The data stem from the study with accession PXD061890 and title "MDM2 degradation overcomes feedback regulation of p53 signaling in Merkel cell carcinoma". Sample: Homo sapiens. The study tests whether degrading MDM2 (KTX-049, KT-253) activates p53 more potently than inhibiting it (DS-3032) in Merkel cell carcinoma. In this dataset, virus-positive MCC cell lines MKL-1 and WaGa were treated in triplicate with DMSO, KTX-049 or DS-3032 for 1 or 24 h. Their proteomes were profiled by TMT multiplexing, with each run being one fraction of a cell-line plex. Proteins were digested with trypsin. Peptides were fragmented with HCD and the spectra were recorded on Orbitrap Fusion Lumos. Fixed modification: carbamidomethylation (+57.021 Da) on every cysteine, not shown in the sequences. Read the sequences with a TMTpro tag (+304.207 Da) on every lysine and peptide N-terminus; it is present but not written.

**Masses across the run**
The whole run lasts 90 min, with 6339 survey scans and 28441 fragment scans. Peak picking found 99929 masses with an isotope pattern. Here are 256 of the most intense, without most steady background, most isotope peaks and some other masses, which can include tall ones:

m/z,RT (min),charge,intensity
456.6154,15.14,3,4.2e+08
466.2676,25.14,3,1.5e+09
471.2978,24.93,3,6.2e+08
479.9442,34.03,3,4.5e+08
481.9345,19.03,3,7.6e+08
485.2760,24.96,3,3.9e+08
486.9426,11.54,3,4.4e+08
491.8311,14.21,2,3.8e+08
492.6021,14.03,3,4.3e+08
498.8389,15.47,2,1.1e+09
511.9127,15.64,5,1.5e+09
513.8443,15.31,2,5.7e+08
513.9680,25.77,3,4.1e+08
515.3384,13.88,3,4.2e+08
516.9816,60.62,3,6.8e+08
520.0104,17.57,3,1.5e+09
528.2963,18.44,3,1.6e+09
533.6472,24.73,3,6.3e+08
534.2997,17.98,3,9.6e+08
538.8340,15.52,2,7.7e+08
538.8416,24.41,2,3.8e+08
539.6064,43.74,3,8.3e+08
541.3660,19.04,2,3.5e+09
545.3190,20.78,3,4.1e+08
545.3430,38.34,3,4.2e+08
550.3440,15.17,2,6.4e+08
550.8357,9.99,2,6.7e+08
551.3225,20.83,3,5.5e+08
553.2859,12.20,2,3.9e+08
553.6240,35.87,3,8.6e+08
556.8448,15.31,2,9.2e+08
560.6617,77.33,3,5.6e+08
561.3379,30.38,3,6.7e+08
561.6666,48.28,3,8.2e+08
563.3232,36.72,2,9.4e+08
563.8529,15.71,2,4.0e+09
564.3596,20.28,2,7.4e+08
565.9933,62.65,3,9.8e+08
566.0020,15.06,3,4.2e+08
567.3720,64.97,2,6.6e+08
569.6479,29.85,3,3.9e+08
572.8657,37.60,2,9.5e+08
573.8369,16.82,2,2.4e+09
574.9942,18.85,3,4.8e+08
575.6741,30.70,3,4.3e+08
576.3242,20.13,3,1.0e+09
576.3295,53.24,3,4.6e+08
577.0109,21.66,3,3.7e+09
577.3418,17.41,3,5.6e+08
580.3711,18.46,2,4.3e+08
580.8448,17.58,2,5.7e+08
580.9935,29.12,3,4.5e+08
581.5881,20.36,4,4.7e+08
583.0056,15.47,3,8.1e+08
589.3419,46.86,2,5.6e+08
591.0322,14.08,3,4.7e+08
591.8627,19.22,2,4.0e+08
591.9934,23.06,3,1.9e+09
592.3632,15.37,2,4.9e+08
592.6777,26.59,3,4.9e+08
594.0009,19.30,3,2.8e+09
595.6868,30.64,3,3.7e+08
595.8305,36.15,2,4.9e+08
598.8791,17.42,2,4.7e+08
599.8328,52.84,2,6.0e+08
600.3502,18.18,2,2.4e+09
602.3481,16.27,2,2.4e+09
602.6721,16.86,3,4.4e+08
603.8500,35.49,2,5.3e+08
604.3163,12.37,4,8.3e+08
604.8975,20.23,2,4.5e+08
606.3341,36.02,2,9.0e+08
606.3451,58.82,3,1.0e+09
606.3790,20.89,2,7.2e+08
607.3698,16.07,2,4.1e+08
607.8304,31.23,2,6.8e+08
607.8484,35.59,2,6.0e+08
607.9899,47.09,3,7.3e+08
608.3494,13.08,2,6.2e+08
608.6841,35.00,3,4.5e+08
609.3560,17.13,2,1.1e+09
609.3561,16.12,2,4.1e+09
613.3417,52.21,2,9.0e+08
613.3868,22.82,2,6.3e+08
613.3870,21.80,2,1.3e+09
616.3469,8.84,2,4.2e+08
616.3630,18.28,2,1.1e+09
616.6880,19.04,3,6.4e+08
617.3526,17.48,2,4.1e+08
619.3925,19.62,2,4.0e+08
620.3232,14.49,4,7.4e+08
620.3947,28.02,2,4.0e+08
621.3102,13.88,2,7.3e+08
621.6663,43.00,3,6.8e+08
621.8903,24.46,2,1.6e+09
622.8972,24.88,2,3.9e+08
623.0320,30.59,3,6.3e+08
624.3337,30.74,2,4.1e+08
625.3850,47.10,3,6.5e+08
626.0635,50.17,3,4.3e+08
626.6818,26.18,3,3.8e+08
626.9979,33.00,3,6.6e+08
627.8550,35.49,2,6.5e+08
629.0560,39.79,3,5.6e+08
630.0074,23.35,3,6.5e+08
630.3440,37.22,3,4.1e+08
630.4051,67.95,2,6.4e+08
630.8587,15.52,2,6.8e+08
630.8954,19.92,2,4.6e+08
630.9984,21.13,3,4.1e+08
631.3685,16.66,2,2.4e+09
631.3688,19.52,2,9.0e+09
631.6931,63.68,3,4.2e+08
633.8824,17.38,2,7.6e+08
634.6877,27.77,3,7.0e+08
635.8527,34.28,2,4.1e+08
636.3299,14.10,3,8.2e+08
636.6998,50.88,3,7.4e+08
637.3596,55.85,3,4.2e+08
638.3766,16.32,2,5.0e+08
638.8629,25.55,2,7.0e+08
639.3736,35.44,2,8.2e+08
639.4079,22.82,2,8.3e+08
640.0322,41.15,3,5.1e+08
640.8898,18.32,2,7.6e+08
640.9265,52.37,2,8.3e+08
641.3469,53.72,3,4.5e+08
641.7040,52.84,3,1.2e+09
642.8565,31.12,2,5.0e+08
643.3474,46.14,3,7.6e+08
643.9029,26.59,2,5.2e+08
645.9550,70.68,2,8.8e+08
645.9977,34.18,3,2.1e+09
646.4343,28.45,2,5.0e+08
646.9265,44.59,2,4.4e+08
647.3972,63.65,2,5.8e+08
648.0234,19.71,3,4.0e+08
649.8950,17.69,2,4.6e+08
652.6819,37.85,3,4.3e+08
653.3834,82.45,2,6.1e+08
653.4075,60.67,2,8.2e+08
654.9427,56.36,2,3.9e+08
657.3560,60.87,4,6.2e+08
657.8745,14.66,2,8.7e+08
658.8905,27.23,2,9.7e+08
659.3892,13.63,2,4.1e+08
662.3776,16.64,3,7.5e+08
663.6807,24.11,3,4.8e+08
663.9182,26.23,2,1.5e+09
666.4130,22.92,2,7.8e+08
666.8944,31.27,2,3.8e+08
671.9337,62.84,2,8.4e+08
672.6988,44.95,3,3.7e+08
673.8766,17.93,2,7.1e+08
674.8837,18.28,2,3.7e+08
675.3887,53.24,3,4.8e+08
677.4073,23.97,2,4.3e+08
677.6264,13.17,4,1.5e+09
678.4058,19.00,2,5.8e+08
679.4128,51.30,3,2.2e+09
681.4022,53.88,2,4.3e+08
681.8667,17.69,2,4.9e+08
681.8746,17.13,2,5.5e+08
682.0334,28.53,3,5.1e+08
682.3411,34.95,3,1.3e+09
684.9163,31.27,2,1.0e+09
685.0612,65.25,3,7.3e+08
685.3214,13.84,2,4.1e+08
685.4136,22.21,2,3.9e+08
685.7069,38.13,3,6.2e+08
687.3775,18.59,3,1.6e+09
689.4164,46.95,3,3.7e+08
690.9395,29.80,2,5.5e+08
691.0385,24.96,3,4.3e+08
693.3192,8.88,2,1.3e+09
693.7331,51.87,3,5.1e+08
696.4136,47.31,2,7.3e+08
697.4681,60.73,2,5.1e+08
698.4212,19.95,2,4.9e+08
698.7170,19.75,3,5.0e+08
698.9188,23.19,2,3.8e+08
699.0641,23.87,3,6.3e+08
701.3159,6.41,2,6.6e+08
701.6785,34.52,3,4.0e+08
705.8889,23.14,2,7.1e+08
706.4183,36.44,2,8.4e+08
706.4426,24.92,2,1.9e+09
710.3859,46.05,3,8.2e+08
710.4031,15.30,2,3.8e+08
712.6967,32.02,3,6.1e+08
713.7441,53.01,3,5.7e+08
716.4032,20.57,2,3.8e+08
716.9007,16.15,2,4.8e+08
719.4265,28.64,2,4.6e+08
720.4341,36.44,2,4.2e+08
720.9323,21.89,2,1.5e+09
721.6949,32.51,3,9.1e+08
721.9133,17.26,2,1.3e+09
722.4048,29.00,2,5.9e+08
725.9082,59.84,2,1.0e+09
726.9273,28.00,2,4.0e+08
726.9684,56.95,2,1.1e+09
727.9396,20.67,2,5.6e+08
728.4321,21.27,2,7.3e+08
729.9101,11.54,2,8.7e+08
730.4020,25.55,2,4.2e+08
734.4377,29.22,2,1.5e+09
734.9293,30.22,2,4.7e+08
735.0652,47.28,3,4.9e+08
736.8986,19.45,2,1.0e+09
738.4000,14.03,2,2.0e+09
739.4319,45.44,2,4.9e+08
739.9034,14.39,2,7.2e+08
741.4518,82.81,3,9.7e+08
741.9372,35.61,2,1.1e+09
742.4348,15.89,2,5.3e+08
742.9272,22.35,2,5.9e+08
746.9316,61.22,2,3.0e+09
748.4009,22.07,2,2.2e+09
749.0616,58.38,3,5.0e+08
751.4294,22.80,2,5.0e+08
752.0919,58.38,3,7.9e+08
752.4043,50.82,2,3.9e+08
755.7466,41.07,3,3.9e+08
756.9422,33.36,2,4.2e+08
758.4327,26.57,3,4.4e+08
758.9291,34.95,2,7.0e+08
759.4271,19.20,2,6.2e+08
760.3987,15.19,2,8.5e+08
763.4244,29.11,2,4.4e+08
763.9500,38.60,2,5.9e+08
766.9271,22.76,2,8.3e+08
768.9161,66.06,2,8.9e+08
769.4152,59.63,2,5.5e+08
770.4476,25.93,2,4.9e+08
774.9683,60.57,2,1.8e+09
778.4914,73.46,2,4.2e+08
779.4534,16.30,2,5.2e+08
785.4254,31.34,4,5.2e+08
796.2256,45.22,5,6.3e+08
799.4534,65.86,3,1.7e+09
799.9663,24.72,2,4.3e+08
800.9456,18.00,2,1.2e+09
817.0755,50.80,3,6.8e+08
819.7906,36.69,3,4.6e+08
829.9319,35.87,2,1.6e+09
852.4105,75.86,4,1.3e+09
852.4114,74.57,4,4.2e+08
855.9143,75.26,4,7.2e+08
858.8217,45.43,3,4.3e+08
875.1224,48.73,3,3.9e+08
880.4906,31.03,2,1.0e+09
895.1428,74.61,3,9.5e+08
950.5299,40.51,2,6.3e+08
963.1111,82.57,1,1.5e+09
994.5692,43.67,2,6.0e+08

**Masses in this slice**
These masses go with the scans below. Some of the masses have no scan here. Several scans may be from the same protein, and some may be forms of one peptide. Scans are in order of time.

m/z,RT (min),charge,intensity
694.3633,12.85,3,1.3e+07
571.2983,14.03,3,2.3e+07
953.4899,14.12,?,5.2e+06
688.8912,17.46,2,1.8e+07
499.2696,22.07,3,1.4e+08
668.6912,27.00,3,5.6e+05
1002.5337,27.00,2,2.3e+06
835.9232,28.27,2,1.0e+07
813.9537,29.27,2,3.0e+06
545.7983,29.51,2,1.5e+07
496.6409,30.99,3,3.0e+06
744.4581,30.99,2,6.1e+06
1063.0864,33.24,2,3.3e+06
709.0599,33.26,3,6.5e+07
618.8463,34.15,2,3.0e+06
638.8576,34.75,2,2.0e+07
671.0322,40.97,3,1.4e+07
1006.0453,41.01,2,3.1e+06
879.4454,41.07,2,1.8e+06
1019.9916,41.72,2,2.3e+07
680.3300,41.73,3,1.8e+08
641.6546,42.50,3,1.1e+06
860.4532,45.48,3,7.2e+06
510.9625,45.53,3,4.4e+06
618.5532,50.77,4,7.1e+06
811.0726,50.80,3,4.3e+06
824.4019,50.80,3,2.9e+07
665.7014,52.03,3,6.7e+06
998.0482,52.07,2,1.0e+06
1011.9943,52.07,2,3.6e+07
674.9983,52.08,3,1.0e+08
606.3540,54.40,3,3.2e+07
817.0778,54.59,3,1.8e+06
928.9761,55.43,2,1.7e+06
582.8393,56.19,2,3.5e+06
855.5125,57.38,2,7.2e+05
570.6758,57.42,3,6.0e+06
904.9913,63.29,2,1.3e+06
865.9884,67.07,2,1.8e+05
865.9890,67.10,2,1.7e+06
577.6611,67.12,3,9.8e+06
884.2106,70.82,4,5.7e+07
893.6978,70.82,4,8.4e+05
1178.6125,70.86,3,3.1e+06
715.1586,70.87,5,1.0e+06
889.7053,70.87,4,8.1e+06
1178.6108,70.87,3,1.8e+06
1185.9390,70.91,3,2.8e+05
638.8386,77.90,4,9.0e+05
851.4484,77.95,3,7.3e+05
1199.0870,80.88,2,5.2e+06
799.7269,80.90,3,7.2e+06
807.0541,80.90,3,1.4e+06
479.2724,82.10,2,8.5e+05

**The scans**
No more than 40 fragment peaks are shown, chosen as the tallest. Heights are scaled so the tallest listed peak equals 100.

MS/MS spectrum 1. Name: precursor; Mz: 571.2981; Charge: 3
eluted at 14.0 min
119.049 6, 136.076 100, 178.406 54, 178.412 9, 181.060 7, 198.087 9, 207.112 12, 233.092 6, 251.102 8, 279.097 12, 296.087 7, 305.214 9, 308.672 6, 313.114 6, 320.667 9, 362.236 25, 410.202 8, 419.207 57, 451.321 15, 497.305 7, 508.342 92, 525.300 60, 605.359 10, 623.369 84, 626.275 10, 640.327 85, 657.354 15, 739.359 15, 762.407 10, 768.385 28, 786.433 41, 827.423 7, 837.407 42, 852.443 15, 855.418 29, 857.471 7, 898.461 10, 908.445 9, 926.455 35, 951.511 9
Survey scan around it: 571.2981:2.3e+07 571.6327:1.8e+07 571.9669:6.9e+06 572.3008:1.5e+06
Candidate sequences:
1. GYDQSAYDGK	high
Source protein: HLA class I histocompatibility antigen, C alpha chain (HLA-C, P10321)
Ion assignments:
136.076 imm Y
251.102 int. YD-CO
279.097 int. YD
305.214 cleaved tag
362.236 b1
451.321 y1
497.305 a2
508.342 y2
525.300 b2
605.359 y3-H2O
623.369 y3
640.327 b3
768.385 b4
786.433 y4
827.423 a5
837.407 b5-H2O
855.418 b5
857.471 y5
898.461 a6
908.445 b6-H2O
926.455 b6

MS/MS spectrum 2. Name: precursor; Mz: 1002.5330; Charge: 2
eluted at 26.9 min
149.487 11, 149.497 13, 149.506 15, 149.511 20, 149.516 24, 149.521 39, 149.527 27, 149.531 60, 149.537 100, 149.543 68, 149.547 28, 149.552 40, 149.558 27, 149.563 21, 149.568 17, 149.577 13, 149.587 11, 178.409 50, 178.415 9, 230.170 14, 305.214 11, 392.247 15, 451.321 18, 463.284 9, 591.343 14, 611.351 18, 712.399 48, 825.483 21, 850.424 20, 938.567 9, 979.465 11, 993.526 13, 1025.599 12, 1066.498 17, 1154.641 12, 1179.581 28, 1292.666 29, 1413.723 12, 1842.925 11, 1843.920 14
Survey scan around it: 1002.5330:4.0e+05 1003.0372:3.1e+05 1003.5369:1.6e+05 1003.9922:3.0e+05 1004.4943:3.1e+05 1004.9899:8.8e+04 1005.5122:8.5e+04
Candidate sequences:
1. SAQGSDESLITCK	high
Source protein: HLA class I histocompatibility antigen, C alpha chain (HLA-C, P10321)
Ion assignments:
305.214 cleaved tag
392.247 b1
451.321 y1
463.284 b2
591.343 b3
611.351 y2
712.399 y3
825.483 y4
850.424 b6
938.567 y5
979.465 b7
993.526 precursor-H2O^2
1025.599 y6
1066.498 b8
1154.641 y7
1179.581 b9
1292.666 b10
1413.723 y10

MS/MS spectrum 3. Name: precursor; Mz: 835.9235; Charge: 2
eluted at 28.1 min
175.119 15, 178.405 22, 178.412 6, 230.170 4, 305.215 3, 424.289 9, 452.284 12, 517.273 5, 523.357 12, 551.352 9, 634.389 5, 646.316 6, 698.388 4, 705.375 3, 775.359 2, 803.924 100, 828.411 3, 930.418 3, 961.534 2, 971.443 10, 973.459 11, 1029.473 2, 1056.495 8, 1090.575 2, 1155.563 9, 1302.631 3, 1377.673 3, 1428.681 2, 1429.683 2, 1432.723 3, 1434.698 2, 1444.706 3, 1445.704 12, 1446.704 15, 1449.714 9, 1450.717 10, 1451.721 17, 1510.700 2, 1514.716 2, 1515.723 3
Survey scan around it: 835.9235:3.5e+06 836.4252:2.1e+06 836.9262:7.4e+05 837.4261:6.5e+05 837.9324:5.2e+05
Candidate sequences:
1. FVM(ox)PTEENIDR	high
Source protein: Sec1 family domain-containing protein 1 (SCFD1, Q8WVM8)
Ion assignments:
175.119 y1
305.215 cleaved tag
424.289 a1
452.284 b1
517.273 y4
523.357 a2
551.352 b2
634.389 b3-CH4SO
646.316 y5
698.388 b3
775.359 y6
803.924 precursor-CH4SO^2
961.534 b6-CH4SO
973.459 y8
1056.495 y9-CH4SO
1090.575 b7-CH4SO
1155.563 y10-CH4SO
1432.723 b10-CH4SO

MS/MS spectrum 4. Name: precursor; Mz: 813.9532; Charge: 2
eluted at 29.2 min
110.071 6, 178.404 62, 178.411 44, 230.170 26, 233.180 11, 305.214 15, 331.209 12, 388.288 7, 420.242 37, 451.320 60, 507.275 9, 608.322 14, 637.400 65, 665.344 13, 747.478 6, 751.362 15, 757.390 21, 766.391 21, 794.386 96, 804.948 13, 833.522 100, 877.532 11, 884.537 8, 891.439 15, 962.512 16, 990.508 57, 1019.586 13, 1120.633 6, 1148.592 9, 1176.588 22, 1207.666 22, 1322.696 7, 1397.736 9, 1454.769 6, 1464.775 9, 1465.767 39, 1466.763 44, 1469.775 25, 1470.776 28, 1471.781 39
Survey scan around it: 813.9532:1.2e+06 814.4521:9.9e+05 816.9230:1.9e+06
Candidate sequences:
1. N(deam)STGEPVWK	high
Source protein: Sec1 family domain-containing protein 1 (SCFD1, Q8WVM8)
Ion assignments:
305.214 cleaved tag
420.242 b1
451.320 y1
507.275 b2
608.322 b3
637.400 y2
665.344 b4
766.391 a5
794.386 b5
804.948 precursor-H2O^2
833.522 y4
891.439 b6
962.512 a7
990.508 b7
1019.586 y6
1120.633 y7
1148.592 a8
1176.588 b8
1207.666 y8

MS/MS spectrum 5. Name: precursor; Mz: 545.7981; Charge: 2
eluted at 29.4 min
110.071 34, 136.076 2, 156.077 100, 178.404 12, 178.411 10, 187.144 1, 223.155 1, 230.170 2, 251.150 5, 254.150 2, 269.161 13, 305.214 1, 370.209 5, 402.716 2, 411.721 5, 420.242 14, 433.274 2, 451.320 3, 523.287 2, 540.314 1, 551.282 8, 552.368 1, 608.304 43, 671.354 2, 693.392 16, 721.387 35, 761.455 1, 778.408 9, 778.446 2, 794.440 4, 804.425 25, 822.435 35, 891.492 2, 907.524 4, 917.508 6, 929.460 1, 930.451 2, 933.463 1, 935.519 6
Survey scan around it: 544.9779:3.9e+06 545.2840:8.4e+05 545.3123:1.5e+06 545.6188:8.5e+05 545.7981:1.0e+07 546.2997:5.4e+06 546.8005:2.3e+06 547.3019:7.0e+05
Candidate sequences:
1. DMGITLH	high
Source protein: Sec1 family domain-containing protein 1 (SCFD1, Q8WVM8)
Ion assignments:
110.071 imm H
156.077 y1
251.150 y2-H2O
269.161 y2
305.214 cleaved tag
370.209 y3
420.242 b1
523.287 a2
540.314 y5
551.282 b2
608.304 b3
671.354 y6
693.392 a4
721.387 b4
794.440 a5
804.425 b5-H2O
822.435 b5
907.524 a6
917.508 b6-H2O
935.519 b6

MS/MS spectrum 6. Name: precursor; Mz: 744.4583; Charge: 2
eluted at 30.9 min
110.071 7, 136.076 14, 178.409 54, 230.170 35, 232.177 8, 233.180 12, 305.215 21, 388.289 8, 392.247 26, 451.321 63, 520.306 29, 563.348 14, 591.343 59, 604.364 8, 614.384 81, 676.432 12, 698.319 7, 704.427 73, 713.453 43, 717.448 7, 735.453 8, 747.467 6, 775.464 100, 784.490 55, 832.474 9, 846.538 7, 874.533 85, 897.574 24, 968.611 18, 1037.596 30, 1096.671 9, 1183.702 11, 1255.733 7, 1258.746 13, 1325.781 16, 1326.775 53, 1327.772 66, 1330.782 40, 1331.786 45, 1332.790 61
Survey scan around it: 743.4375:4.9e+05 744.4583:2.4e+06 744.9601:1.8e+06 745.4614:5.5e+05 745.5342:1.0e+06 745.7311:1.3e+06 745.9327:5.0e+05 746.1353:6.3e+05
Candidate sequences:
1. SQALAVYK	high
Source protein: Anaphase-promoting complex subunit 1 (ANAPC1, Q9H1A4)
Ion assignments:
136.076 imm Y
305.215 cleaved tag
392.247 b1
451.321 y1
520.306 b2
563.348 a3
591.343 b3
614.384 y2
676.432 a4
704.427 b4
713.453 y3
735.453 precursor-H2O^2
747.467 a5
775.464 b5
784.490 y4
846.538 a6
874.533 b6
897.574 y5
968.611 y6
1037.596 b7
1096.671 y7

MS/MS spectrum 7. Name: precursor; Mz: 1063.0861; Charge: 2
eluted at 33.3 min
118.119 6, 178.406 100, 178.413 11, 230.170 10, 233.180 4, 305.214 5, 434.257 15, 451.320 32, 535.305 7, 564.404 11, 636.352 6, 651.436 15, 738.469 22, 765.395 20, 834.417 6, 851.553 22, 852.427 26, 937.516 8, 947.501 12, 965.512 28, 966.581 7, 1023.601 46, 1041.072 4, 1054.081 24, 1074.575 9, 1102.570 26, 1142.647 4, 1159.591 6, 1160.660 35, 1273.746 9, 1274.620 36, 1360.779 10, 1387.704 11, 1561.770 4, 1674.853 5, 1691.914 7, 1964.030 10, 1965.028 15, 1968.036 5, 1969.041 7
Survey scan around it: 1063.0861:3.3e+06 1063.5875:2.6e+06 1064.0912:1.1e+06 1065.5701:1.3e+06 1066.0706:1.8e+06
Candidate sequences:
1. ETTESLHGDISSLK	high
Source protein: Nuclear pore complex protein Nup214 (NUP214, P35658)
Ion assignments:
305.214 cleaved tag
434.257 b1
451.320 y1
535.305 b2
564.404 y2
636.352 b3
651.436 y3
738.469 y4
765.395 b4
834.417 b5-H2O
851.553 y5
852.427 b5
937.516 a6
947.501 b6-H2O
965.512 b6
966.581 y6
1023.601 y7
1054.081 precursor-H2O^2
1074.575 a7
1102.570 b7
1142.647 y8-H2O
1159.591 b8
1160.660 y8
1273.746 y9
1274.620 b9
1360.779 y10
1387.704 b10
1561.770 b12
1674.853 b13
1691.914 y13

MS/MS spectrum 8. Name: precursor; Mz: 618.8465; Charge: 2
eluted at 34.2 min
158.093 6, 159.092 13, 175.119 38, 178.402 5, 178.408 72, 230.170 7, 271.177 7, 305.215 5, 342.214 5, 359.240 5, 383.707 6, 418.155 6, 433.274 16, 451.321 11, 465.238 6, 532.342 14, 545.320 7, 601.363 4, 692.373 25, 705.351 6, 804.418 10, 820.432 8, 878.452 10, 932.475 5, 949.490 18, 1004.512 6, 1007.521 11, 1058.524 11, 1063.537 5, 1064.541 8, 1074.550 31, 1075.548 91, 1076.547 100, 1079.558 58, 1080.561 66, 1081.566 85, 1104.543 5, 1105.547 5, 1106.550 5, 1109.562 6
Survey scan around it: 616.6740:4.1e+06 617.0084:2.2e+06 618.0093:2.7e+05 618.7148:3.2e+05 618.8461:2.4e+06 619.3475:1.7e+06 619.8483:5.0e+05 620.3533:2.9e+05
Candidate sequences:
1. QVCWALR	high
Source protein: Transportin-3 (TNPO3, Q9Y5L0)
Ion assignments:
158.093 y1-NH3
159.092 imm W
175.119 y1
271.177 y2-NH3
305.215 cleaved tag
342.214 y3-NH3
359.240 y3
418.155 int. CWA
433.274 b1
532.342 b2
545.320 y4
692.373 b3
705.351 y5
804.418 y6
878.452 b4
949.490 b5

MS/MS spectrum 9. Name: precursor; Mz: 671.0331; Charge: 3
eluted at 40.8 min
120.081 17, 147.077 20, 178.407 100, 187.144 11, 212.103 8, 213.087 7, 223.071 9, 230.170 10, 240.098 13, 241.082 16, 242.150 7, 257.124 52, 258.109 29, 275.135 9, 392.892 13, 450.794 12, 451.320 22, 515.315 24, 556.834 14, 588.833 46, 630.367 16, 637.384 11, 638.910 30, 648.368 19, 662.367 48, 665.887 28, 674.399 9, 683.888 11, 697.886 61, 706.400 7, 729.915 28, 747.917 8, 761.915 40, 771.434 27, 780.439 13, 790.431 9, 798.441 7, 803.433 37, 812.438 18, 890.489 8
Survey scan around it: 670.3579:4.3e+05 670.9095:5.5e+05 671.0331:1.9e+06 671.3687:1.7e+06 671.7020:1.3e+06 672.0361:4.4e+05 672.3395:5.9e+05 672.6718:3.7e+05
Candidate sequences:
1. KYEM(ox)FAQTLQQ	high
Source protein: Transitional endoplasmic reticulum ATPase (VCP, P55072)
Ion assignments:
120.081 imm F
147.077 y1
242.150 int. LQ
257.124 y2-H2O
258.109 y2-NH3
275.135 y2
450.794 b2^2
515.315 b3^2
588.833 b4^2
662.367 b5^2
697.886 b6^2
761.915 b7^2
803.433 b8-H2O^2
812.438 b8^2

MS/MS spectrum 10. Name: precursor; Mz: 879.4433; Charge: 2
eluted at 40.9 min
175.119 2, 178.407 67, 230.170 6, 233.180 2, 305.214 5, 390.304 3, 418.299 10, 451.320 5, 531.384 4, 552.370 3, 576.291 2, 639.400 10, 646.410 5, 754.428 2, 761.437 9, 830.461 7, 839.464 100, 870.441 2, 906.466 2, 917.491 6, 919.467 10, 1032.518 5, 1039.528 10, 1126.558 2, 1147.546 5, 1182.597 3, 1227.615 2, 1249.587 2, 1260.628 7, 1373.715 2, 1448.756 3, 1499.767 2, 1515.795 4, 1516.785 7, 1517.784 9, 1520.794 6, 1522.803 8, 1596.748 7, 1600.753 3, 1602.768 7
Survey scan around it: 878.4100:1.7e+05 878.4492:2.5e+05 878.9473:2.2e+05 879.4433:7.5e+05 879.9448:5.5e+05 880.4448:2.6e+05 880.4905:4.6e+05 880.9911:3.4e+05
Candidate sequences:
1. GFSGADLTEICQR	medium
Source protein: Transitional endoplasmic reticulum ATPase (VCP, P55072), if the peptide is right
Ion assignments:
175.119 y1
305.214 cleaved tag
576.291 y4
870.441 precursor-H2O^2
919.467 y7
1182.597 b9
1249.587 y11

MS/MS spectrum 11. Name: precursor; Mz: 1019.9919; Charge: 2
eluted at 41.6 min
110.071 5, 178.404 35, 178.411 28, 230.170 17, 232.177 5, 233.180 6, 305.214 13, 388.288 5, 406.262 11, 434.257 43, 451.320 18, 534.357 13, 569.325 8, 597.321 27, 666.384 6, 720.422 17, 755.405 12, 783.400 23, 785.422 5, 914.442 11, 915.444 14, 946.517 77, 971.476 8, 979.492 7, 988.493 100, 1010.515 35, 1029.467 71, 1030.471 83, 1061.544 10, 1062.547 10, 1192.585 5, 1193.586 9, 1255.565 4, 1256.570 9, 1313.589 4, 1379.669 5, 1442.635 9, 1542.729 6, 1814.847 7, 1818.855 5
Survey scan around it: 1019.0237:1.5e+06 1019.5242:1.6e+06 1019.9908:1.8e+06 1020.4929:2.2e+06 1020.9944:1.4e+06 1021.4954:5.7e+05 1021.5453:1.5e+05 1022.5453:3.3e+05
Candidate sequences:
1. EYWMDPEGEM(ox)K	high
Source protein: Activated RNA polymerase II transcriptional coactivator p15 (SUB1, P53999)
Ion assignments:
305.214 cleaved tag
406.262 a1
434.257 b1
451.320 y1
534.357 y2-CH4SO
569.325 a2
597.321 b2
720.422 y4-CH4SO
755.405 a3
783.400 b3
914.442 b4
946.517 y6-CH4SO
1010.515 y6
1029.467 b5
1030.471 b5 13C
1061.544 y7-CH4SO
1062.547 y7-CH4SO 13C
1192.585 y8-CH4SO
1255.565 b7

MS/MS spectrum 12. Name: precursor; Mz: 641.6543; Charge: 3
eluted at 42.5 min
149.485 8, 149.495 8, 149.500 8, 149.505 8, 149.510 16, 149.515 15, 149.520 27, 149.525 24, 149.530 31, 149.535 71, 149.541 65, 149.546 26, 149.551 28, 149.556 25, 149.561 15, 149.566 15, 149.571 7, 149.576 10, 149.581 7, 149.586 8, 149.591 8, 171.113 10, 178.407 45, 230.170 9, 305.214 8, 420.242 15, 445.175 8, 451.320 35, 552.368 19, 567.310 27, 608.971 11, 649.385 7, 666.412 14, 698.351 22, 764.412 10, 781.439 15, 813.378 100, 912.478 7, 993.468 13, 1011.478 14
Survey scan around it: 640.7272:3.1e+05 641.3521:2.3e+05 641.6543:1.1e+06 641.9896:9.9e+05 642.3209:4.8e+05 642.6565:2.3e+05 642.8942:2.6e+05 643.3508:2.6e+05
Candidate sequences:
1. DFMDPTMDNTK	high
Source protein: TBC1 domain family member 20 (TBC1D20, Q96BZ9)
Ion assignments:
305.214 cleaved tag
420.242 b1
445.175 int. MDPT
451.320 y1
552.368 y2
567.310 b2
649.385 y3-NH3
666.412 y3
698.351 b3
764.412 y4-NH3
781.439 y4
813.378 b4
912.478 y5
993.468 b6-H2O
1011.478 b6

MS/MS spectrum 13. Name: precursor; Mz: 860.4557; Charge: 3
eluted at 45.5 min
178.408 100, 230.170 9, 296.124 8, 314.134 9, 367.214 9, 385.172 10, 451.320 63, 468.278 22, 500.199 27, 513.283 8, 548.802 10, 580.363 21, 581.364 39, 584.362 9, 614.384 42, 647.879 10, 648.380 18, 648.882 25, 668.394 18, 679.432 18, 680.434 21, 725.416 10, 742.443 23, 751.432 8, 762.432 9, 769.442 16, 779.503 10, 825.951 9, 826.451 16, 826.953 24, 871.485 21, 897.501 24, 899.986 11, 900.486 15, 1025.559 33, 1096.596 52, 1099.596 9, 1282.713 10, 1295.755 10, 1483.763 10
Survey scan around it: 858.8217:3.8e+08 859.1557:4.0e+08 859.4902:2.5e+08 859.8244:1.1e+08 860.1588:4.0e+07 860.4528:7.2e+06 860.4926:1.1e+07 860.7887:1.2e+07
Candidate sequences:
1. YISTQQAPSEADLEQYK	high
Source protein: Sec1 family domain-containing protein 1 (SCFD1, Q8WVM8)
Ion assignments:
296.124 int. PSE-H2O
314.134 int. PSE
385.172 int. APSE
451.320 y1
468.278 b1
500.199 int. PSEAD
581.364 b2
614.384 y2
668.394 b3
725.416 y3-NH3
742.443 y3
751.432 b4-H2O
769.442 b4
871.485 y4
897.501 b5
1025.559 b6
1096.596 b7
1099.596 y6
1483.763 y10

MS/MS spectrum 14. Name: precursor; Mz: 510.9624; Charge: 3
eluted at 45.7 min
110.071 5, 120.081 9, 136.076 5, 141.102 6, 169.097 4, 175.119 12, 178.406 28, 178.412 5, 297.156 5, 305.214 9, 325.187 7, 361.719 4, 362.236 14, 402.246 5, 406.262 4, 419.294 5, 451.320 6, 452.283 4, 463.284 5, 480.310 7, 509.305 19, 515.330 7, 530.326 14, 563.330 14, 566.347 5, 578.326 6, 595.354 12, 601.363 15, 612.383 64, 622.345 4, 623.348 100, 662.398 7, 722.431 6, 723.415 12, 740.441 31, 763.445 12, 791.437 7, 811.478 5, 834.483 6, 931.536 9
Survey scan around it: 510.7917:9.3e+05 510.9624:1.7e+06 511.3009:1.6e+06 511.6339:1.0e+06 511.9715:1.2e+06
Candidate sequences:
1. GFNPAQPLNIR	high
Source protein: Nuclear pore complex protein Nup160 (NUP160, Q12769)
Ion assignments:
120.081 imm F
141.102 int. PA-CO
169.097 int. PA
175.119 y1
297.156 int. PAQ
305.214 cleaved tag
325.187 int. PLN
362.236 b1
402.246 y3
509.305 b2
515.330 y4
595.354 a3
612.383 y5
623.348 b3
723.415 y6-NH3
740.441 y6
763.445 a5
791.437 b5
811.478 y7

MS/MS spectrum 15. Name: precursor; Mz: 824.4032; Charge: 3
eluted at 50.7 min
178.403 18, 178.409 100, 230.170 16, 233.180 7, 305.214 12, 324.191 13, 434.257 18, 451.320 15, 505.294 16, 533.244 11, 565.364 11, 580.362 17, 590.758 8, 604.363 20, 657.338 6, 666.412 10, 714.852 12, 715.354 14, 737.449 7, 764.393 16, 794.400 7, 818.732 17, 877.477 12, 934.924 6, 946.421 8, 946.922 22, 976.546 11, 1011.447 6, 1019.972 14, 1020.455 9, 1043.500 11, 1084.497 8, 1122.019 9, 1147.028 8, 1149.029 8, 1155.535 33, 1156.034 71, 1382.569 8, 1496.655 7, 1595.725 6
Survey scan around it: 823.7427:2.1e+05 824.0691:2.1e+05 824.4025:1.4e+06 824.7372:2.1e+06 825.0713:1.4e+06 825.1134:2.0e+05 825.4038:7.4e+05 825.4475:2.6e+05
Candidate sequences:
1. EAVCIVLSDDTCSDEK with a sodium ion in place of a proton (+21.982 Da); the site is not settled	fairly high
Source protein: Transitional endoplasmic reticulum ATPase (VCP, P55072)
Ion assignments:
305.214 cleaved tag
434.257 b1
451.320 y1
505.294 b2
580.362 y2
590.758 y7^2
604.363 b3
764.393 b4
818.732 precursor-NH3^3
877.477 b5
976.546 b6
1043.500 y6
1382.569 y9

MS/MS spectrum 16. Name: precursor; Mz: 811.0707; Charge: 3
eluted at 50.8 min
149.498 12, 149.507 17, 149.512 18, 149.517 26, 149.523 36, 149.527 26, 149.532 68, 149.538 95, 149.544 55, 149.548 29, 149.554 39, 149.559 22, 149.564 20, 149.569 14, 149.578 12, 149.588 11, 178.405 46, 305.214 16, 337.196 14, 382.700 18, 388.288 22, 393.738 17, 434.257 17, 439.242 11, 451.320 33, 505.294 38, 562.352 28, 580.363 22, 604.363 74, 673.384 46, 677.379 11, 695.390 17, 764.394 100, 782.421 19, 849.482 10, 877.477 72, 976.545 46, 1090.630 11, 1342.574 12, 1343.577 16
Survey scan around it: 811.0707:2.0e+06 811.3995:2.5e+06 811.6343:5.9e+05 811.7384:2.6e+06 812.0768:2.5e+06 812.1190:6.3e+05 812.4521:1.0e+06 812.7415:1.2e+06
Candidate sequences:
1. EAVCIVLSDDT(-h2o)CSDEK	very low
2. EAVCIVLS(-h2o)DDTCSDEK	very low
3. EAVCIVLSD(-h2o)DTCSDEK	very low
4. EAVCIVLSDD(-h2o)TCSDEK	very low
Localization is not certain.
Source protein: Transitional endoplasmic reticulum ATPase (VCP, P55072)
Ion assignments, taking the likeliest candidate:
305.214 cleaved tag
434.257 b1
451.320 y1
505.294 b2
562.352 y2-H2O
580.363 y2
604.363 b3
677.379 y3-H2O
695.390 y3
764.394 b4
782.421 y4
849.482 a5
877.477 b5
976.545 b6
1342.574 y9
1343.577 y9 13C

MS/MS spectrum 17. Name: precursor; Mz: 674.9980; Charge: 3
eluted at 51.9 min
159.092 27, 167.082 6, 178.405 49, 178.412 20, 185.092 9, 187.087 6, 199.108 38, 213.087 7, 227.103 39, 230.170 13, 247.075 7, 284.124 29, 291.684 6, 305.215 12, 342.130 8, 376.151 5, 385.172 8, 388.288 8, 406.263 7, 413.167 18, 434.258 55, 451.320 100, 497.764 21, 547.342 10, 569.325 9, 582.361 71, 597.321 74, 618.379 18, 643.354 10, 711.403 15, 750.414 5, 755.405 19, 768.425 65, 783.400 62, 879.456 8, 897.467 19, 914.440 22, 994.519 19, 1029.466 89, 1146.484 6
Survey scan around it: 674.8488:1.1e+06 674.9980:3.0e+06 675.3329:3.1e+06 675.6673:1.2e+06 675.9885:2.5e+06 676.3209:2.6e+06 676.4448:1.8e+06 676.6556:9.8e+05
Against scan 11, this peptide measures about 16.00 Da lighter. Shared peaks include scan 11's b1, b2, b3, b4, b5 and y1. Shifted by that mass: that scan's y6 to 994.519.
Candidate sequences:
1. EYWMDPEGEMK	high
Source protein: Activated RNA polymerase II transcriptional coactivator p15 (SUB1, P53999)
Ion assignments:
159.092 imm W
185.092 int. DP-CO
199.108 int. PE-CO
213.087 int. DP
227.103 int. PE
247.075 int. MD
284.124 int. PEG
291.684 y2^2
305.215 cleaved tag
342.130 int. DPE
406.263 a1
413.167 int. PEGE
434.258 b1
451.320 y1
497.764 y6^2
569.325 a2
582.361 y2
597.321 b2
711.403 y3
750.414 y4-H2O
755.405 a3
768.425 y4
783.400 b3
879.456 y5-H2O
897.467 y5
914.440 b4
994.519 y6
1029.466 b5

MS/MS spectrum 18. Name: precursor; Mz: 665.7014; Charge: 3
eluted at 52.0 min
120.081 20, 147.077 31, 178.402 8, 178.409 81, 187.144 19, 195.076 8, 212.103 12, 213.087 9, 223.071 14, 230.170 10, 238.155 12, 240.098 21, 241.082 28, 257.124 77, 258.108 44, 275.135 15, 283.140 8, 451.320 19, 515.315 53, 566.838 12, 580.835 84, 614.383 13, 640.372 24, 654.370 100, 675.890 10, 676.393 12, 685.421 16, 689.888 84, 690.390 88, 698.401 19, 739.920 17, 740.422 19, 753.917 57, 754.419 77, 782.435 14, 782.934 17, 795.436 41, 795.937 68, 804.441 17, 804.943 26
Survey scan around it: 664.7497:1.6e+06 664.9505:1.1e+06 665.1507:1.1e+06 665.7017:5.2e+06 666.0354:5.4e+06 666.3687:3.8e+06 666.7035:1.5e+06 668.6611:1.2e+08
Relative to scan 9, the neutral mass is about 16.00 Da lighter. Shared peaks include that scan's b3^2, y1 and y2. Shifted by that mass, divided by the ion's charge: scan 9's b4^2 to 580.835, b5^2 to 654.370, b6^2 to 689.888, b7^2 to 753.917, b8^2 to 804.441.
Candidate sequences:
1. KYEMFAQTLQQ	high
Source protein: Transitional endoplasmic reticulum ATPase (VCP, P55072)
Ion assignments:
120.081 imm F
147.077 y1
257.124 y2-H2O
258.108 y2-NH3
275.135 y2
515.315 b3^2
580.835 b4^2
654.370 b5^2
689.888 b6^2
690.390 b6^2 13C
753.917 b7^2
754.419 b7^2 13C
795.436 b8-H2O^2
795.937 b8-H2O^2 13C
804.441 b8^2
804.943 b8^2 13C

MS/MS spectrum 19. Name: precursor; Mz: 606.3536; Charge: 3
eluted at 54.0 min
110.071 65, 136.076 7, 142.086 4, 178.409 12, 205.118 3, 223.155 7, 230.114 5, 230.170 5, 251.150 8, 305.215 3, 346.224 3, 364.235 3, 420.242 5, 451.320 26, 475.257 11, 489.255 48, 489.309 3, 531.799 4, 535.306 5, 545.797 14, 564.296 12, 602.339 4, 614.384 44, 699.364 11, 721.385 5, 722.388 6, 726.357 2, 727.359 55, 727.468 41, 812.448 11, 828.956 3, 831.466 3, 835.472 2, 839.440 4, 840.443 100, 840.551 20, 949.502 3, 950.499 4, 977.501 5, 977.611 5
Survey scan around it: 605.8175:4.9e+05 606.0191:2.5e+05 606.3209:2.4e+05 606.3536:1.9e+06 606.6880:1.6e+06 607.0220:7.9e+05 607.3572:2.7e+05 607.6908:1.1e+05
Candidate sequences:
1. DSGYLHLLYK	high
Source protein: Nuclear pore complex protein Nup214 (NUP214, P35658)
Ion assignments:
110.071 imm H
136.076 imm Y
223.155 int. LH-CO
251.150 int. LH
305.215 cleaved tag
364.235 y3^2
420.242 b1
451.320 y1
489.255 b6^2
489.309 y5^2
545.797 b7^2
564.296 b3
602.339 b8^2
614.384 y2
699.364 a4
727.359 b4
727.468 y3
812.448 a5
840.443 b5
840.551 y4
949.502 a6
977.501 b6
977.611 y5

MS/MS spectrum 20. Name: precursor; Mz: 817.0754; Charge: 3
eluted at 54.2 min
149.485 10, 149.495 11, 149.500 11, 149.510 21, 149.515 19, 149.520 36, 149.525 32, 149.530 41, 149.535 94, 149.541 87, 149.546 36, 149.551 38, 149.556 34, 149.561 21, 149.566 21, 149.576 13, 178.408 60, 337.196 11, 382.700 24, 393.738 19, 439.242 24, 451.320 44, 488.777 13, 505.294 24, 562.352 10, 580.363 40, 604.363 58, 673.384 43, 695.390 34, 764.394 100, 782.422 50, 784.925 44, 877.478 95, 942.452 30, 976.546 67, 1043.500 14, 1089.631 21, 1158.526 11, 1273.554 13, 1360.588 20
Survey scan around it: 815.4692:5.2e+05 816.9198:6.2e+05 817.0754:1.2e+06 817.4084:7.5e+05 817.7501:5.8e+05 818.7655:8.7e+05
Compared with scan 15, the neutral mass is about 21.98 Da lighter. The peaks in common include scan 15's b2, b3, b4, b5, b6, y1, y2 and y6. Shifted by that mass: scan 15's y9 to 1360.588.
Candidate sequences:
1. EAVCIVLSDDTCSDEK	high
Source protein: Transitional endoplasmic reticulum ATPase (VCP, P55072)
Ion assignments:
451.320 y1
505.294 b2
562.352 y2-H2O
580.363 y2
604.363 b3
695.390 y3
764.394 b4
782.422 y4
877.478 b5
942.452 y5
976.546 b6
1043.500 y6
1089.631 b7
1158.526 y7
1273.554 y8
1360.588 y9

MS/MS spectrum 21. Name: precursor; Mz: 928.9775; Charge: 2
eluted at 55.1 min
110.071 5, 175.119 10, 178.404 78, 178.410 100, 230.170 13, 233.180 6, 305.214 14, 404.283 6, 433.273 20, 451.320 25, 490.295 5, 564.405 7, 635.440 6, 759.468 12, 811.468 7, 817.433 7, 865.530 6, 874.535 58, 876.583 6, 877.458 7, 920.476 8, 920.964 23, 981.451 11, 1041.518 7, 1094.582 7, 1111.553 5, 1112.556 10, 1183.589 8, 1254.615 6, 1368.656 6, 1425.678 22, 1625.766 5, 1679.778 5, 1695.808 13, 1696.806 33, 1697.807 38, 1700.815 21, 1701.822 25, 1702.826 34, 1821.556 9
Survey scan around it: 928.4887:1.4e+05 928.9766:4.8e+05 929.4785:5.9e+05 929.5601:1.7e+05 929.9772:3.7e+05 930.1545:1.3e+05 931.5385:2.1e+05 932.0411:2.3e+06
Candidate sequences:
1. QGNCYLAALNCLR	fairly high
Source protein: Nuclear pore complex protein Nup160 (NUP160, Q12769)
Ion assignments:
175.119 y1
305.214 cleaved tag
433.273 b1
490.295 b2
817.433 y7
1111.553 b7

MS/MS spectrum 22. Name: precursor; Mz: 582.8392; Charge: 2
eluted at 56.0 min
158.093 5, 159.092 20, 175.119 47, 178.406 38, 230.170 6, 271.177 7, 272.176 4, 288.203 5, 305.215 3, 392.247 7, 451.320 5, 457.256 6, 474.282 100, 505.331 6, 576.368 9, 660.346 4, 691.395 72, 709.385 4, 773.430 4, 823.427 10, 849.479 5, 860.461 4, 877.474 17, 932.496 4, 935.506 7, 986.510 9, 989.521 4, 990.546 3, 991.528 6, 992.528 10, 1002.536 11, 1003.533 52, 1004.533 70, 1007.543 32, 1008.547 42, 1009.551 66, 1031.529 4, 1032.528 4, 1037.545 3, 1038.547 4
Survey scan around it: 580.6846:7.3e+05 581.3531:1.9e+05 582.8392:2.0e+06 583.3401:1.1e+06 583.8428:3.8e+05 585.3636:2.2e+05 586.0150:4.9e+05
Candidate sequences:
1. SIADWLR	high
Source protein: Anaphase-promoting complex subunit 1 (ANAPC1, Q9H1A4)
Ion assignments:
158.093 y1-NH3
159.092 imm W
175.119 y1
271.177 y2-NH3
288.203 y2
305.215 cleaved tag
392.247 b1
457.256 y3-NH3
474.282 y3
505.331 b2
576.368 b3
660.346 y5
691.395 b4
773.430 y6
849.479 a5
877.474 b5

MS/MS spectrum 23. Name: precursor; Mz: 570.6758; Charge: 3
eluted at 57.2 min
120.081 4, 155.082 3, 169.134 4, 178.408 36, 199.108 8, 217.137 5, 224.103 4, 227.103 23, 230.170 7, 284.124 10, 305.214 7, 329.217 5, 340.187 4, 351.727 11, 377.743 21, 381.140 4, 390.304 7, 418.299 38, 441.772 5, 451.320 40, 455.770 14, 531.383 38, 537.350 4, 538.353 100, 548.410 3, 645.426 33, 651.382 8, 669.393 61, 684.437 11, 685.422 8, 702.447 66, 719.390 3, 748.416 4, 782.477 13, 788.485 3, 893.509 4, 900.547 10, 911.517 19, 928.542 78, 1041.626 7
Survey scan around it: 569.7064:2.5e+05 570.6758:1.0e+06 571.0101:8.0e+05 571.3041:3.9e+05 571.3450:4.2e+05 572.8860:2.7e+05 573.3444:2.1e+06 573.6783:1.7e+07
Candidate sequences:
1. LINGPEIMSK	high
Source protein: Transitional endoplasmic reticulum ATPase (VCP, P55072)
Ion assignments:
155.082 int. GP
199.108 int. PE-CO
227.103 int. PE
284.124 int. GPE
305.214 cleaved tag
340.187 int. PEI
390.304 a1
418.299 b1
451.320 y1
531.383 b2
538.353 y2
645.426 b3
651.382 y3-H2O
669.393 y3
684.437 b4-H2O
685.422 b4-NH3
702.447 b4
782.477 y4
893.509 y5-H2O
900.547 a6
911.517 y5
928.542 b6
1041.626 b7

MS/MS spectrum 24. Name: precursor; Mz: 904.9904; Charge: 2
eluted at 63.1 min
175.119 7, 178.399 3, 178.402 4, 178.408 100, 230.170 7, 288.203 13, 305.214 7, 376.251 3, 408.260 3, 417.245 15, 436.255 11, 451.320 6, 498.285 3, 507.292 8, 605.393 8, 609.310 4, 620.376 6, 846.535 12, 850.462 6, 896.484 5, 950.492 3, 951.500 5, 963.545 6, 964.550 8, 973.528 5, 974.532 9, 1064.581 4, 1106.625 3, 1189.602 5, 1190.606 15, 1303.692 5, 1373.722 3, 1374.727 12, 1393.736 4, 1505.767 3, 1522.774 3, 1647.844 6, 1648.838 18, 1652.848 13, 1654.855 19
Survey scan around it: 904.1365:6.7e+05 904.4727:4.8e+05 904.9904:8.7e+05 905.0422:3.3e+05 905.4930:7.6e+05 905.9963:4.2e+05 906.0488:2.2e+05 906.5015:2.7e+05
Candidate sequences:
1. MAISEGGLLTDEIR	high
Source protein: TBC1 domain family member 20 (TBC1D20, Q96BZ9)
Ion assignments:
175.119 y1
288.203 y2
305.214 cleaved tag
408.260 a1
417.245 y3
436.255 b1
507.292 b2
620.376 b3
896.484 precursor-NH3^2
950.492 b7
973.528 y9
1189.602 y11
1373.722 y13
1374.727 b11-H2O

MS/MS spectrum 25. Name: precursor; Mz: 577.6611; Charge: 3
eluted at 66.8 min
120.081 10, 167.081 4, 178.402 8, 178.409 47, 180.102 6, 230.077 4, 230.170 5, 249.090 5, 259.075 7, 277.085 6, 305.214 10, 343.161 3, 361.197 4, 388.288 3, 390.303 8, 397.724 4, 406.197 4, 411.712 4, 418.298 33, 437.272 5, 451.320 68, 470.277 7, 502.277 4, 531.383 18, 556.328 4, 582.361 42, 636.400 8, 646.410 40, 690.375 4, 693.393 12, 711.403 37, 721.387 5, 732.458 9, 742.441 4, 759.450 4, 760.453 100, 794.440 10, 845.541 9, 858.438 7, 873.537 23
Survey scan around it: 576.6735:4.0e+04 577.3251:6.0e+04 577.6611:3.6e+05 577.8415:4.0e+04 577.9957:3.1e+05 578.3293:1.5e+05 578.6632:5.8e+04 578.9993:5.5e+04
Candidate sequences:
1. ILDNLM(ox)EMK	high
Source protein: Sec1 family domain-containing protein 1 (SCFD1, Q8WVM8)
Ion assignments:
230.077 int. DN
249.090 int. M(ox)E-CO
259.075 int. M(ox)E-H2O
277.085 int. M(ox)E
305.214 cleaved tag
343.161 int. LDN
390.303 a1
418.298 b1
451.320 y1
531.383 b2
556.328 precursor-CH4SO^3
582.361 y2
646.410 b3
693.393 y3-H2O
711.403 y3
732.458 a4
742.441 b4-H2O
760.453 b4
794.440 y4-CH4SO
845.541 a5
858.438 y4
873.537 b5

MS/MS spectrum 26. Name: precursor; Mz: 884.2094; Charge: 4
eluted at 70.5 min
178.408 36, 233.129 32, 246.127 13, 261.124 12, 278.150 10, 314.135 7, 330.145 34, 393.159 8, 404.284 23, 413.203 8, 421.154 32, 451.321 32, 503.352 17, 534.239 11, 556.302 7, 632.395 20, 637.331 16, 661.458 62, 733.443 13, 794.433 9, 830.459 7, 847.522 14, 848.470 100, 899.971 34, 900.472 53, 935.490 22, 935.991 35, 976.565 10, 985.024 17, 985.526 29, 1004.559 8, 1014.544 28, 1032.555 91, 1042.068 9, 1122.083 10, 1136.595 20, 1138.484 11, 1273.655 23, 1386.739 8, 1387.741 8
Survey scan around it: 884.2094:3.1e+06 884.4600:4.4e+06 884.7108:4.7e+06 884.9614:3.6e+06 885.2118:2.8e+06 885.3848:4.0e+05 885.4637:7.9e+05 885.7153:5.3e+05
Candidate sequences:
1. VVETDPSPYCIVAPDTVIHCEGEPIK	high
Source protein: Transitional endoplasmic reticulum ATPase (VCP, P55072)
Ion assignments:
233.129 int. PY-CO
261.124 int. PY
314.135 int. TDP
404.284 b1
413.203 int. PDTV
421.154 int. PYC
451.321 y1
503.352 b2
534.239 int. PYCI
632.395 b3
637.331 y8^2
661.458 y3
733.443 b4
830.459 b5-H2O
847.522 y5
848.470 b5
899.971 y13^2
900.472 y13^2 13C
935.490 y14^2
935.991 y14^2 13C
976.565 y6
985.024 y15^2
985.526 y15^2 13C
1004.559 a7
1014.544 b7-H2O
1032.555 b7
1136.595 y7
1273.655 y8
1386.739 y9
1387.741 y9 13C

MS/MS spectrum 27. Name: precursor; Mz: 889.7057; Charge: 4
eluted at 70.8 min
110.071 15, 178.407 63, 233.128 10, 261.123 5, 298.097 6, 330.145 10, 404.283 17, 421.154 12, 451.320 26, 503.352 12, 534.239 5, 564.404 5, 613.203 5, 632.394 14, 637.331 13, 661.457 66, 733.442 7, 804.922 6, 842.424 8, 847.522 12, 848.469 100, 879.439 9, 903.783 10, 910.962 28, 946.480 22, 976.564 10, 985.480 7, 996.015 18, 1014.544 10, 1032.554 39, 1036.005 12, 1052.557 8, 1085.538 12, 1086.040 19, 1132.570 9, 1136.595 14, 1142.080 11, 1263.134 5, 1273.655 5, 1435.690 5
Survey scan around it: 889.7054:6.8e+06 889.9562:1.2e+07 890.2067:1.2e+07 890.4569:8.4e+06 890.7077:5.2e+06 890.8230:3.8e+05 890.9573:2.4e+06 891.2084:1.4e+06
Against scan 26, this peptide measures about 21.99 Da heavier. The peaks in common include scan 26's b7, y1, y3, y5, y6, y7, y8 and y8^2. Shifted by that mass, divided by the ion's charge: that scan's y13^2 to 910.962, y14^2 to 946.480, y15^2 to 996.015.
Candidate sequences:
1. VVETDPSPYCIVAPDTVIHCEGEPIK plus a sodium ion in place of a proton (+21.982 Da), site not determined	fairly high
Source protein: Transitional endoplasmic reticulum ATPase (VCP, P55072)
Ion assignments:
110.071 imm H
233.128 int. PY-CO
261.123 int. PY
298.097 int. HC
404.283 b1
421.154 int. PYC
451.320 y1
503.352 b2
534.239 int. PYCI
564.404 y2
632.394 b3
637.331 y8^2
661.457 y3
733.442 b4
847.522 y5
848.469 b5
910.962 y13^2
946.480 y14^2
976.564 y6
996.015 y15^2
1014.544 b7-H2O
1032.554 b7
1052.557 y16^2
1132.570 y17^2
1136.595 y7
1273.655 y8

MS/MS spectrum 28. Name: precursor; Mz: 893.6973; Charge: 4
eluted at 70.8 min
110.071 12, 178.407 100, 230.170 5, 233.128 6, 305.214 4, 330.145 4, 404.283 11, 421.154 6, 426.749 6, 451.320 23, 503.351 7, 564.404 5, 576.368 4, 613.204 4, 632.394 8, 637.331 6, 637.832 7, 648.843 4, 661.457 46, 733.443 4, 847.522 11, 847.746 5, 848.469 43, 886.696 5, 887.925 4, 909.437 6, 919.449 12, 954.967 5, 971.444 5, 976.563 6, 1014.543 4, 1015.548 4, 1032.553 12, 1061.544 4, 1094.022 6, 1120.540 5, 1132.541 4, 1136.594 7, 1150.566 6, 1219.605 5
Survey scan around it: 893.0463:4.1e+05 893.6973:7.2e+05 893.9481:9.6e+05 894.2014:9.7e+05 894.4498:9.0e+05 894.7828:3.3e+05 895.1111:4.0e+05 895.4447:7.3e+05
Against scan 26, this peptide measures about 37.95 Da heavier. Shared peaks include that scan's b5, b7, y1, y3, y5, y6, y7 and y8^2.
Candidate sequences:
1. VVETDPSPYCIVAPDTVIHCEGEPIK, carrying a calcium ion in place of two protons (+37.947 Da) at an undetermined site	fairly high
Source protein: Transitional endoplasmic reticulum ATPase (VCP, P55072)
Ion assignments:
110.071 imm H
305.214 cleaved tag
404.283 b1
421.154 int. PYC
451.320 y1
503.351 b2
564.404 y2
632.394 b3
637.331 y8^2
637.832 y8^2 13C
661.457 y3
733.443 b4
847.522 y5
848.469 b5
976.563 y6
1014.543 b7-H2O
1015.548 b7-H2O 13C
1032.553 b7
1136.594 y7

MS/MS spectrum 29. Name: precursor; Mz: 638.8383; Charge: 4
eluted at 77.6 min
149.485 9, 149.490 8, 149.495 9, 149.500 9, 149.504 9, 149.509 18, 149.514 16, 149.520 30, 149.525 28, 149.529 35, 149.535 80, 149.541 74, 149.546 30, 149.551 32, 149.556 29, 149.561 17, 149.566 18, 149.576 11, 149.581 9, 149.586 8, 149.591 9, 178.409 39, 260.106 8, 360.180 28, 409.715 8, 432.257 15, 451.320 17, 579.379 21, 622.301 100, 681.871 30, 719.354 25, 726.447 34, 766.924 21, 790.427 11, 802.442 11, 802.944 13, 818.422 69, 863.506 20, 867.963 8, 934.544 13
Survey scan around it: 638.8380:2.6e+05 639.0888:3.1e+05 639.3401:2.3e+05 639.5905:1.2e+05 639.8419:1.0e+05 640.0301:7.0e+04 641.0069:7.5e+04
Candidate sequences:
1. DSDPVMAGIGEEIAHFQK	high
Source protein: Nuclear pore complex protein Nup214 (NUP214, P35658)
Ion assignments:
260.106 int. MAG
432.257 y4^2
451.320 y1
579.379 y2
622.301 b3
681.871 y9^2
719.354 b4
726.447 y3
766.924 y11^2
790.427 a5
802.442 y12^2
802.944 y12^2 13C
818.422 b5
863.506 y4
867.963 y13^2
934.544 y5

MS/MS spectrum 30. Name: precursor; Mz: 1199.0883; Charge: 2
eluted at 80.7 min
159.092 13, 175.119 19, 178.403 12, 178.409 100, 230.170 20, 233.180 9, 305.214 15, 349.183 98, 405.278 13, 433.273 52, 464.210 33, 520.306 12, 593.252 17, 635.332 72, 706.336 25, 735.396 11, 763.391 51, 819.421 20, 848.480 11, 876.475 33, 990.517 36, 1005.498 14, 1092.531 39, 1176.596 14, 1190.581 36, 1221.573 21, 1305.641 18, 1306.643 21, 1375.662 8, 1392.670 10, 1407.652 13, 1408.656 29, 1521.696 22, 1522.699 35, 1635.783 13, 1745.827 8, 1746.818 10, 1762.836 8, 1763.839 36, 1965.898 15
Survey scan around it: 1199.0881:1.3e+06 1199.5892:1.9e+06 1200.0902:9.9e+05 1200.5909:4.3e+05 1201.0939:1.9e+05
Candidate sequences:
1. QSDQINWESWLLEDSSR	high
Source protein: Nuclear pore complex protein Nup214 (NUP214, P35658)
Ion assignments:
159.092 imm W
175.119 y1
305.214 cleaved tag
349.183 y3
405.278 a1
433.273 b1
464.210 y4
520.306 b2
593.252 y5
635.332 b3
706.336 y6
735.396 a4
763.391 b4
819.421 y7
848.480 a5
876.475 b5
990.517 b6
1005.498 y8
1092.531 y9
1176.596 b7
1190.581 precursor-NH3^2
1221.573 y10
1305.641 b8
1306.643 b8 13C
1392.670 b9
1407.652 y11
1521.696 y12
1522.699 y12 13C
1745.827 y14-NH3
1746.818 y14-NH3 13C
1762.836 y14

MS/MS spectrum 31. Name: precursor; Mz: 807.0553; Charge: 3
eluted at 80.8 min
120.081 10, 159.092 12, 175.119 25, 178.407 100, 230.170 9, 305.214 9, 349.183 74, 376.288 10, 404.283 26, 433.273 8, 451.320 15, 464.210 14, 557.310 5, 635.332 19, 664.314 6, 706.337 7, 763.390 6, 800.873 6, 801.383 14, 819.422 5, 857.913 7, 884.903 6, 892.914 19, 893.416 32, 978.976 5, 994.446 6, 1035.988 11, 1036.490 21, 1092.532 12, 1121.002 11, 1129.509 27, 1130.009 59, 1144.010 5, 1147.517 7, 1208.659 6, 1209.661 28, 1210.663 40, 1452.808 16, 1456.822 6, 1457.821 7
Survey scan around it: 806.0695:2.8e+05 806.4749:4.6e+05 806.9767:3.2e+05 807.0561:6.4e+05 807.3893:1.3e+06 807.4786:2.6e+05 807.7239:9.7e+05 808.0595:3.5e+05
Relative to scan 30, this peptide measures about 21.98 Da heavier. Recurring here: scan 30's b3, b4, y1, y3, y4, y6, y7 and y9.
Candidate sequences:
1. QSDQINWESWLLEDSSR and a sodium ion in place of a proton (+21.982 Da), position not fixed by the fragments	fairly high
Source protein: Nuclear pore complex protein Nup214 (NUP214, P35658)
Ion assignments:
159.092 imm W
175.119 y1
305.214 cleaved tag
349.183 y3
433.273 b1
464.210 y4
635.332 b3
706.337 y6
763.390 b4
801.383 precursor-NH3^3
819.422 y7
892.914 y14^2
893.416 y14^2 13C
1092.532 y9

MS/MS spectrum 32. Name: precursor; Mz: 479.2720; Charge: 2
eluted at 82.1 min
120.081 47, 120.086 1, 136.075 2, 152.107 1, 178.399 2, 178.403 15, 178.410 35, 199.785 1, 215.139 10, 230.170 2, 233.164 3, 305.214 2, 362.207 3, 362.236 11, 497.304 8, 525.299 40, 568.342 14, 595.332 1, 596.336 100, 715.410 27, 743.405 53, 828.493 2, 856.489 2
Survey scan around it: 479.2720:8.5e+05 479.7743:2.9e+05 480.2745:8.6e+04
Candidate sequences: unidentified

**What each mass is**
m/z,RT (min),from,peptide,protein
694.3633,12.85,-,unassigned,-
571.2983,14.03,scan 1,GYDQSAYDGK,HLA-C
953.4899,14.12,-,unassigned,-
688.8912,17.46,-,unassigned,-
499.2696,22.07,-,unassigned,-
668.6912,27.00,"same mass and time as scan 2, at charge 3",SAQGSDESLITCK,HLA-C
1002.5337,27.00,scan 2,SAQGSDESLITCK,HLA-C
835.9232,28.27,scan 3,FVM(ox)PTEENIDR,SCFD1
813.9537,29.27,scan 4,N(deam)STGEPVWK,SCFD1
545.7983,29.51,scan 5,DMGITLH,SCFD1
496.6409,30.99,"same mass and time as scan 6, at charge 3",SQALAVYK,ANAPC1
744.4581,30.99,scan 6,SQALAVYK,ANAPC1
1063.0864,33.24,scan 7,ETTESLHGDISSLK,NUP214
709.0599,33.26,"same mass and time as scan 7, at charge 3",ETTESLHGDISSLK,NUP214
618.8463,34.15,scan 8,QVCWALR,TNPO3
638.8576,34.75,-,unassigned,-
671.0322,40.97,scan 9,KYEM(ox)FAQTLQQ,VCP
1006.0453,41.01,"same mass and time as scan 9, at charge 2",KYEM(ox)FAQTLQQ,VCP
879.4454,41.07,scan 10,GFSGADLTEICQR (uncertain),"VCP, if the peptide is right"
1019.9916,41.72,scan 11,EYWMDPEGEM(ox)K,SUB1
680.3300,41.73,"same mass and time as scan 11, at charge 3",EYWMDPEGEM(ox)K,SUB1
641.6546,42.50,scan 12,DFMDPTMDNTK,TBC1D20
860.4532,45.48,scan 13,YISTQQAPSEADLEQYK,SCFD1
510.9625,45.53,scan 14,GFNPAQPLNIR,NUP160
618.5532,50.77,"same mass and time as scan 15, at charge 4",EAVCIVLSDDTCSDEK with a sodium ion in place of a proton (+21.982 Da); the site is not settled,VCP
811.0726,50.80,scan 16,EAVCIVLSDDT(-h2o)CSDEK (site uncertain),VCP
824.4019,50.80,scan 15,EAVCIVLSDDTCSDEK with a sodium ion in place of a proton (+21.982 Da) (unlocalised),VCP
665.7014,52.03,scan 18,KYEMFAQTLQQ,VCP
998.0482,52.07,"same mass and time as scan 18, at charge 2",KYEMFAQTLQQ,VCP
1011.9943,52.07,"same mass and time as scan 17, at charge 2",EYWMDPEGEMK,SUB1
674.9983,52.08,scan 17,EYWMDPEGEMK,SUB1
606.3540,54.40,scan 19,DSGYLHLLYK,NUP214
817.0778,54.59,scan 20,EAVCIVLSDDTCSDEK,VCP
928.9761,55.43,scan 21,QGNCYLAALNCLR,NUP160
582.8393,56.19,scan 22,SIADWLR,ANAPC1
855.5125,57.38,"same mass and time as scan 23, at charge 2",LINGPEIMSK,VCP
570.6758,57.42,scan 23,LINGPEIMSK,VCP
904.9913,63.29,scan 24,MAISEGGLLTDEIR,TBC1D20
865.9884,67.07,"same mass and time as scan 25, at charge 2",ILDNLM(ox)EMK,SCFD1
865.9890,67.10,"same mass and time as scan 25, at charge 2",ILDNLM(ox)EMK,SCFD1
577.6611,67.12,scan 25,ILDNLM(ox)EMK,SCFD1
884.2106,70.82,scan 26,VVETDPSPYCIVAPDTVIHCEGEPIK,VCP
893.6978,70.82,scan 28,VVETDPSPYCIVAPDTVIHCEGEPIK + a calcium ion in place of two protons (+37.947 Da) (site open),VCP
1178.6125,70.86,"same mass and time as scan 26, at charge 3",VVETDPSPYCIVAPDTVIHCEGEPIK,VCP
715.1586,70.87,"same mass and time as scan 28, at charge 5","VVETDPSPYCIVAPDTVIHCEGEPIK and a calcium ion in place of two protons (+37.947 Da), position not fixed by the fragments",VCP
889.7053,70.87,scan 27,"VVETDPSPYCIVAPDTVIHCEGEPIK and a sodium ion in place of a proton (+21.982 Da), position not fixed by the fragments",VCP
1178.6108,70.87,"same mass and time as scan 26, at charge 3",VVETDPSPYCIVAPDTVIHCEGEPIK,VCP
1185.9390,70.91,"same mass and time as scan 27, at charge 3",VVETDPSPYCIVAPDTVIHCEGEPIK with a sodium ion in place of a proton (+21.982 Da); the site is not settled,VCP
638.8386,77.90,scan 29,DSDPVMAGIGEEIAHFQK,NUP214
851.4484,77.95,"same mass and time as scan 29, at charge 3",DSDPVMAGIGEEIAHFQK,NUP214
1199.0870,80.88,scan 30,QSDQINWESWLLEDSSR,NUP214
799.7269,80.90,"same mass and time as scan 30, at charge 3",QSDQINWESWLLEDSSR,NUP214
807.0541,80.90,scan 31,QSDQINWESWLLEDSSR with a sodium ion in place of a proton (+21.982 Da); the site is not settled,NUP214
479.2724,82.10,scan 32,unassigned,-

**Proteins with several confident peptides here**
- Scans 1 and 2: 2 peptides of HLA class I histocompatibility antigen, C alpha chain (HLA-C, P10321). These scans cover residues 136-145 and 353-365 of its 366 residues.
- Scans 3, 4, 5, 13 and 25: 5 peptides of Sec1 family domain-containing protein 1 (SCFD1, Q8WVM8). These scans cover residues 36-44, 67-73, 91-101, 461-477 and 550-558 of its 642 residues.
- Scans 6 and 22: 2 peptides of Anaphase-promoting complex subunit 1 (ANAPC1, Q9H1A4). These scans cover residues 108-115 and 1382-1388 of its 1944 residues.
- Scans 7, 19, 29, 30 and 31: 4 peptides of Nuclear pore complex protein Nup214 (NUP214, P35658). These scans cover residues 332-348, 698-715, 756-769 and 791-800 of its 2090 residues.
- Scans 9, 15, 16, 18, 20, 23, 26, 27 and 28: 4 peptides of Transitional endoplasmic reticulum ATPase (VCP, P55072). These scans cover residues 66-81, 165-190, 268-277 and 754-764 of its 806 residues. Scan 10 may belong here too.
- Scans 12 and 24: 2 peptides of TBC1 domain family member 20 (TBC1D20, Q96BZ9). These scans cover residues 53-66 and 176-186 of its 403 residues.
- Scans 14 and 21: 2 peptides of Nuclear pore complex protein Nup160 (NUP160, Q12769). These scans cover residues 690-700 and 1121-1133 of its 1436 residues.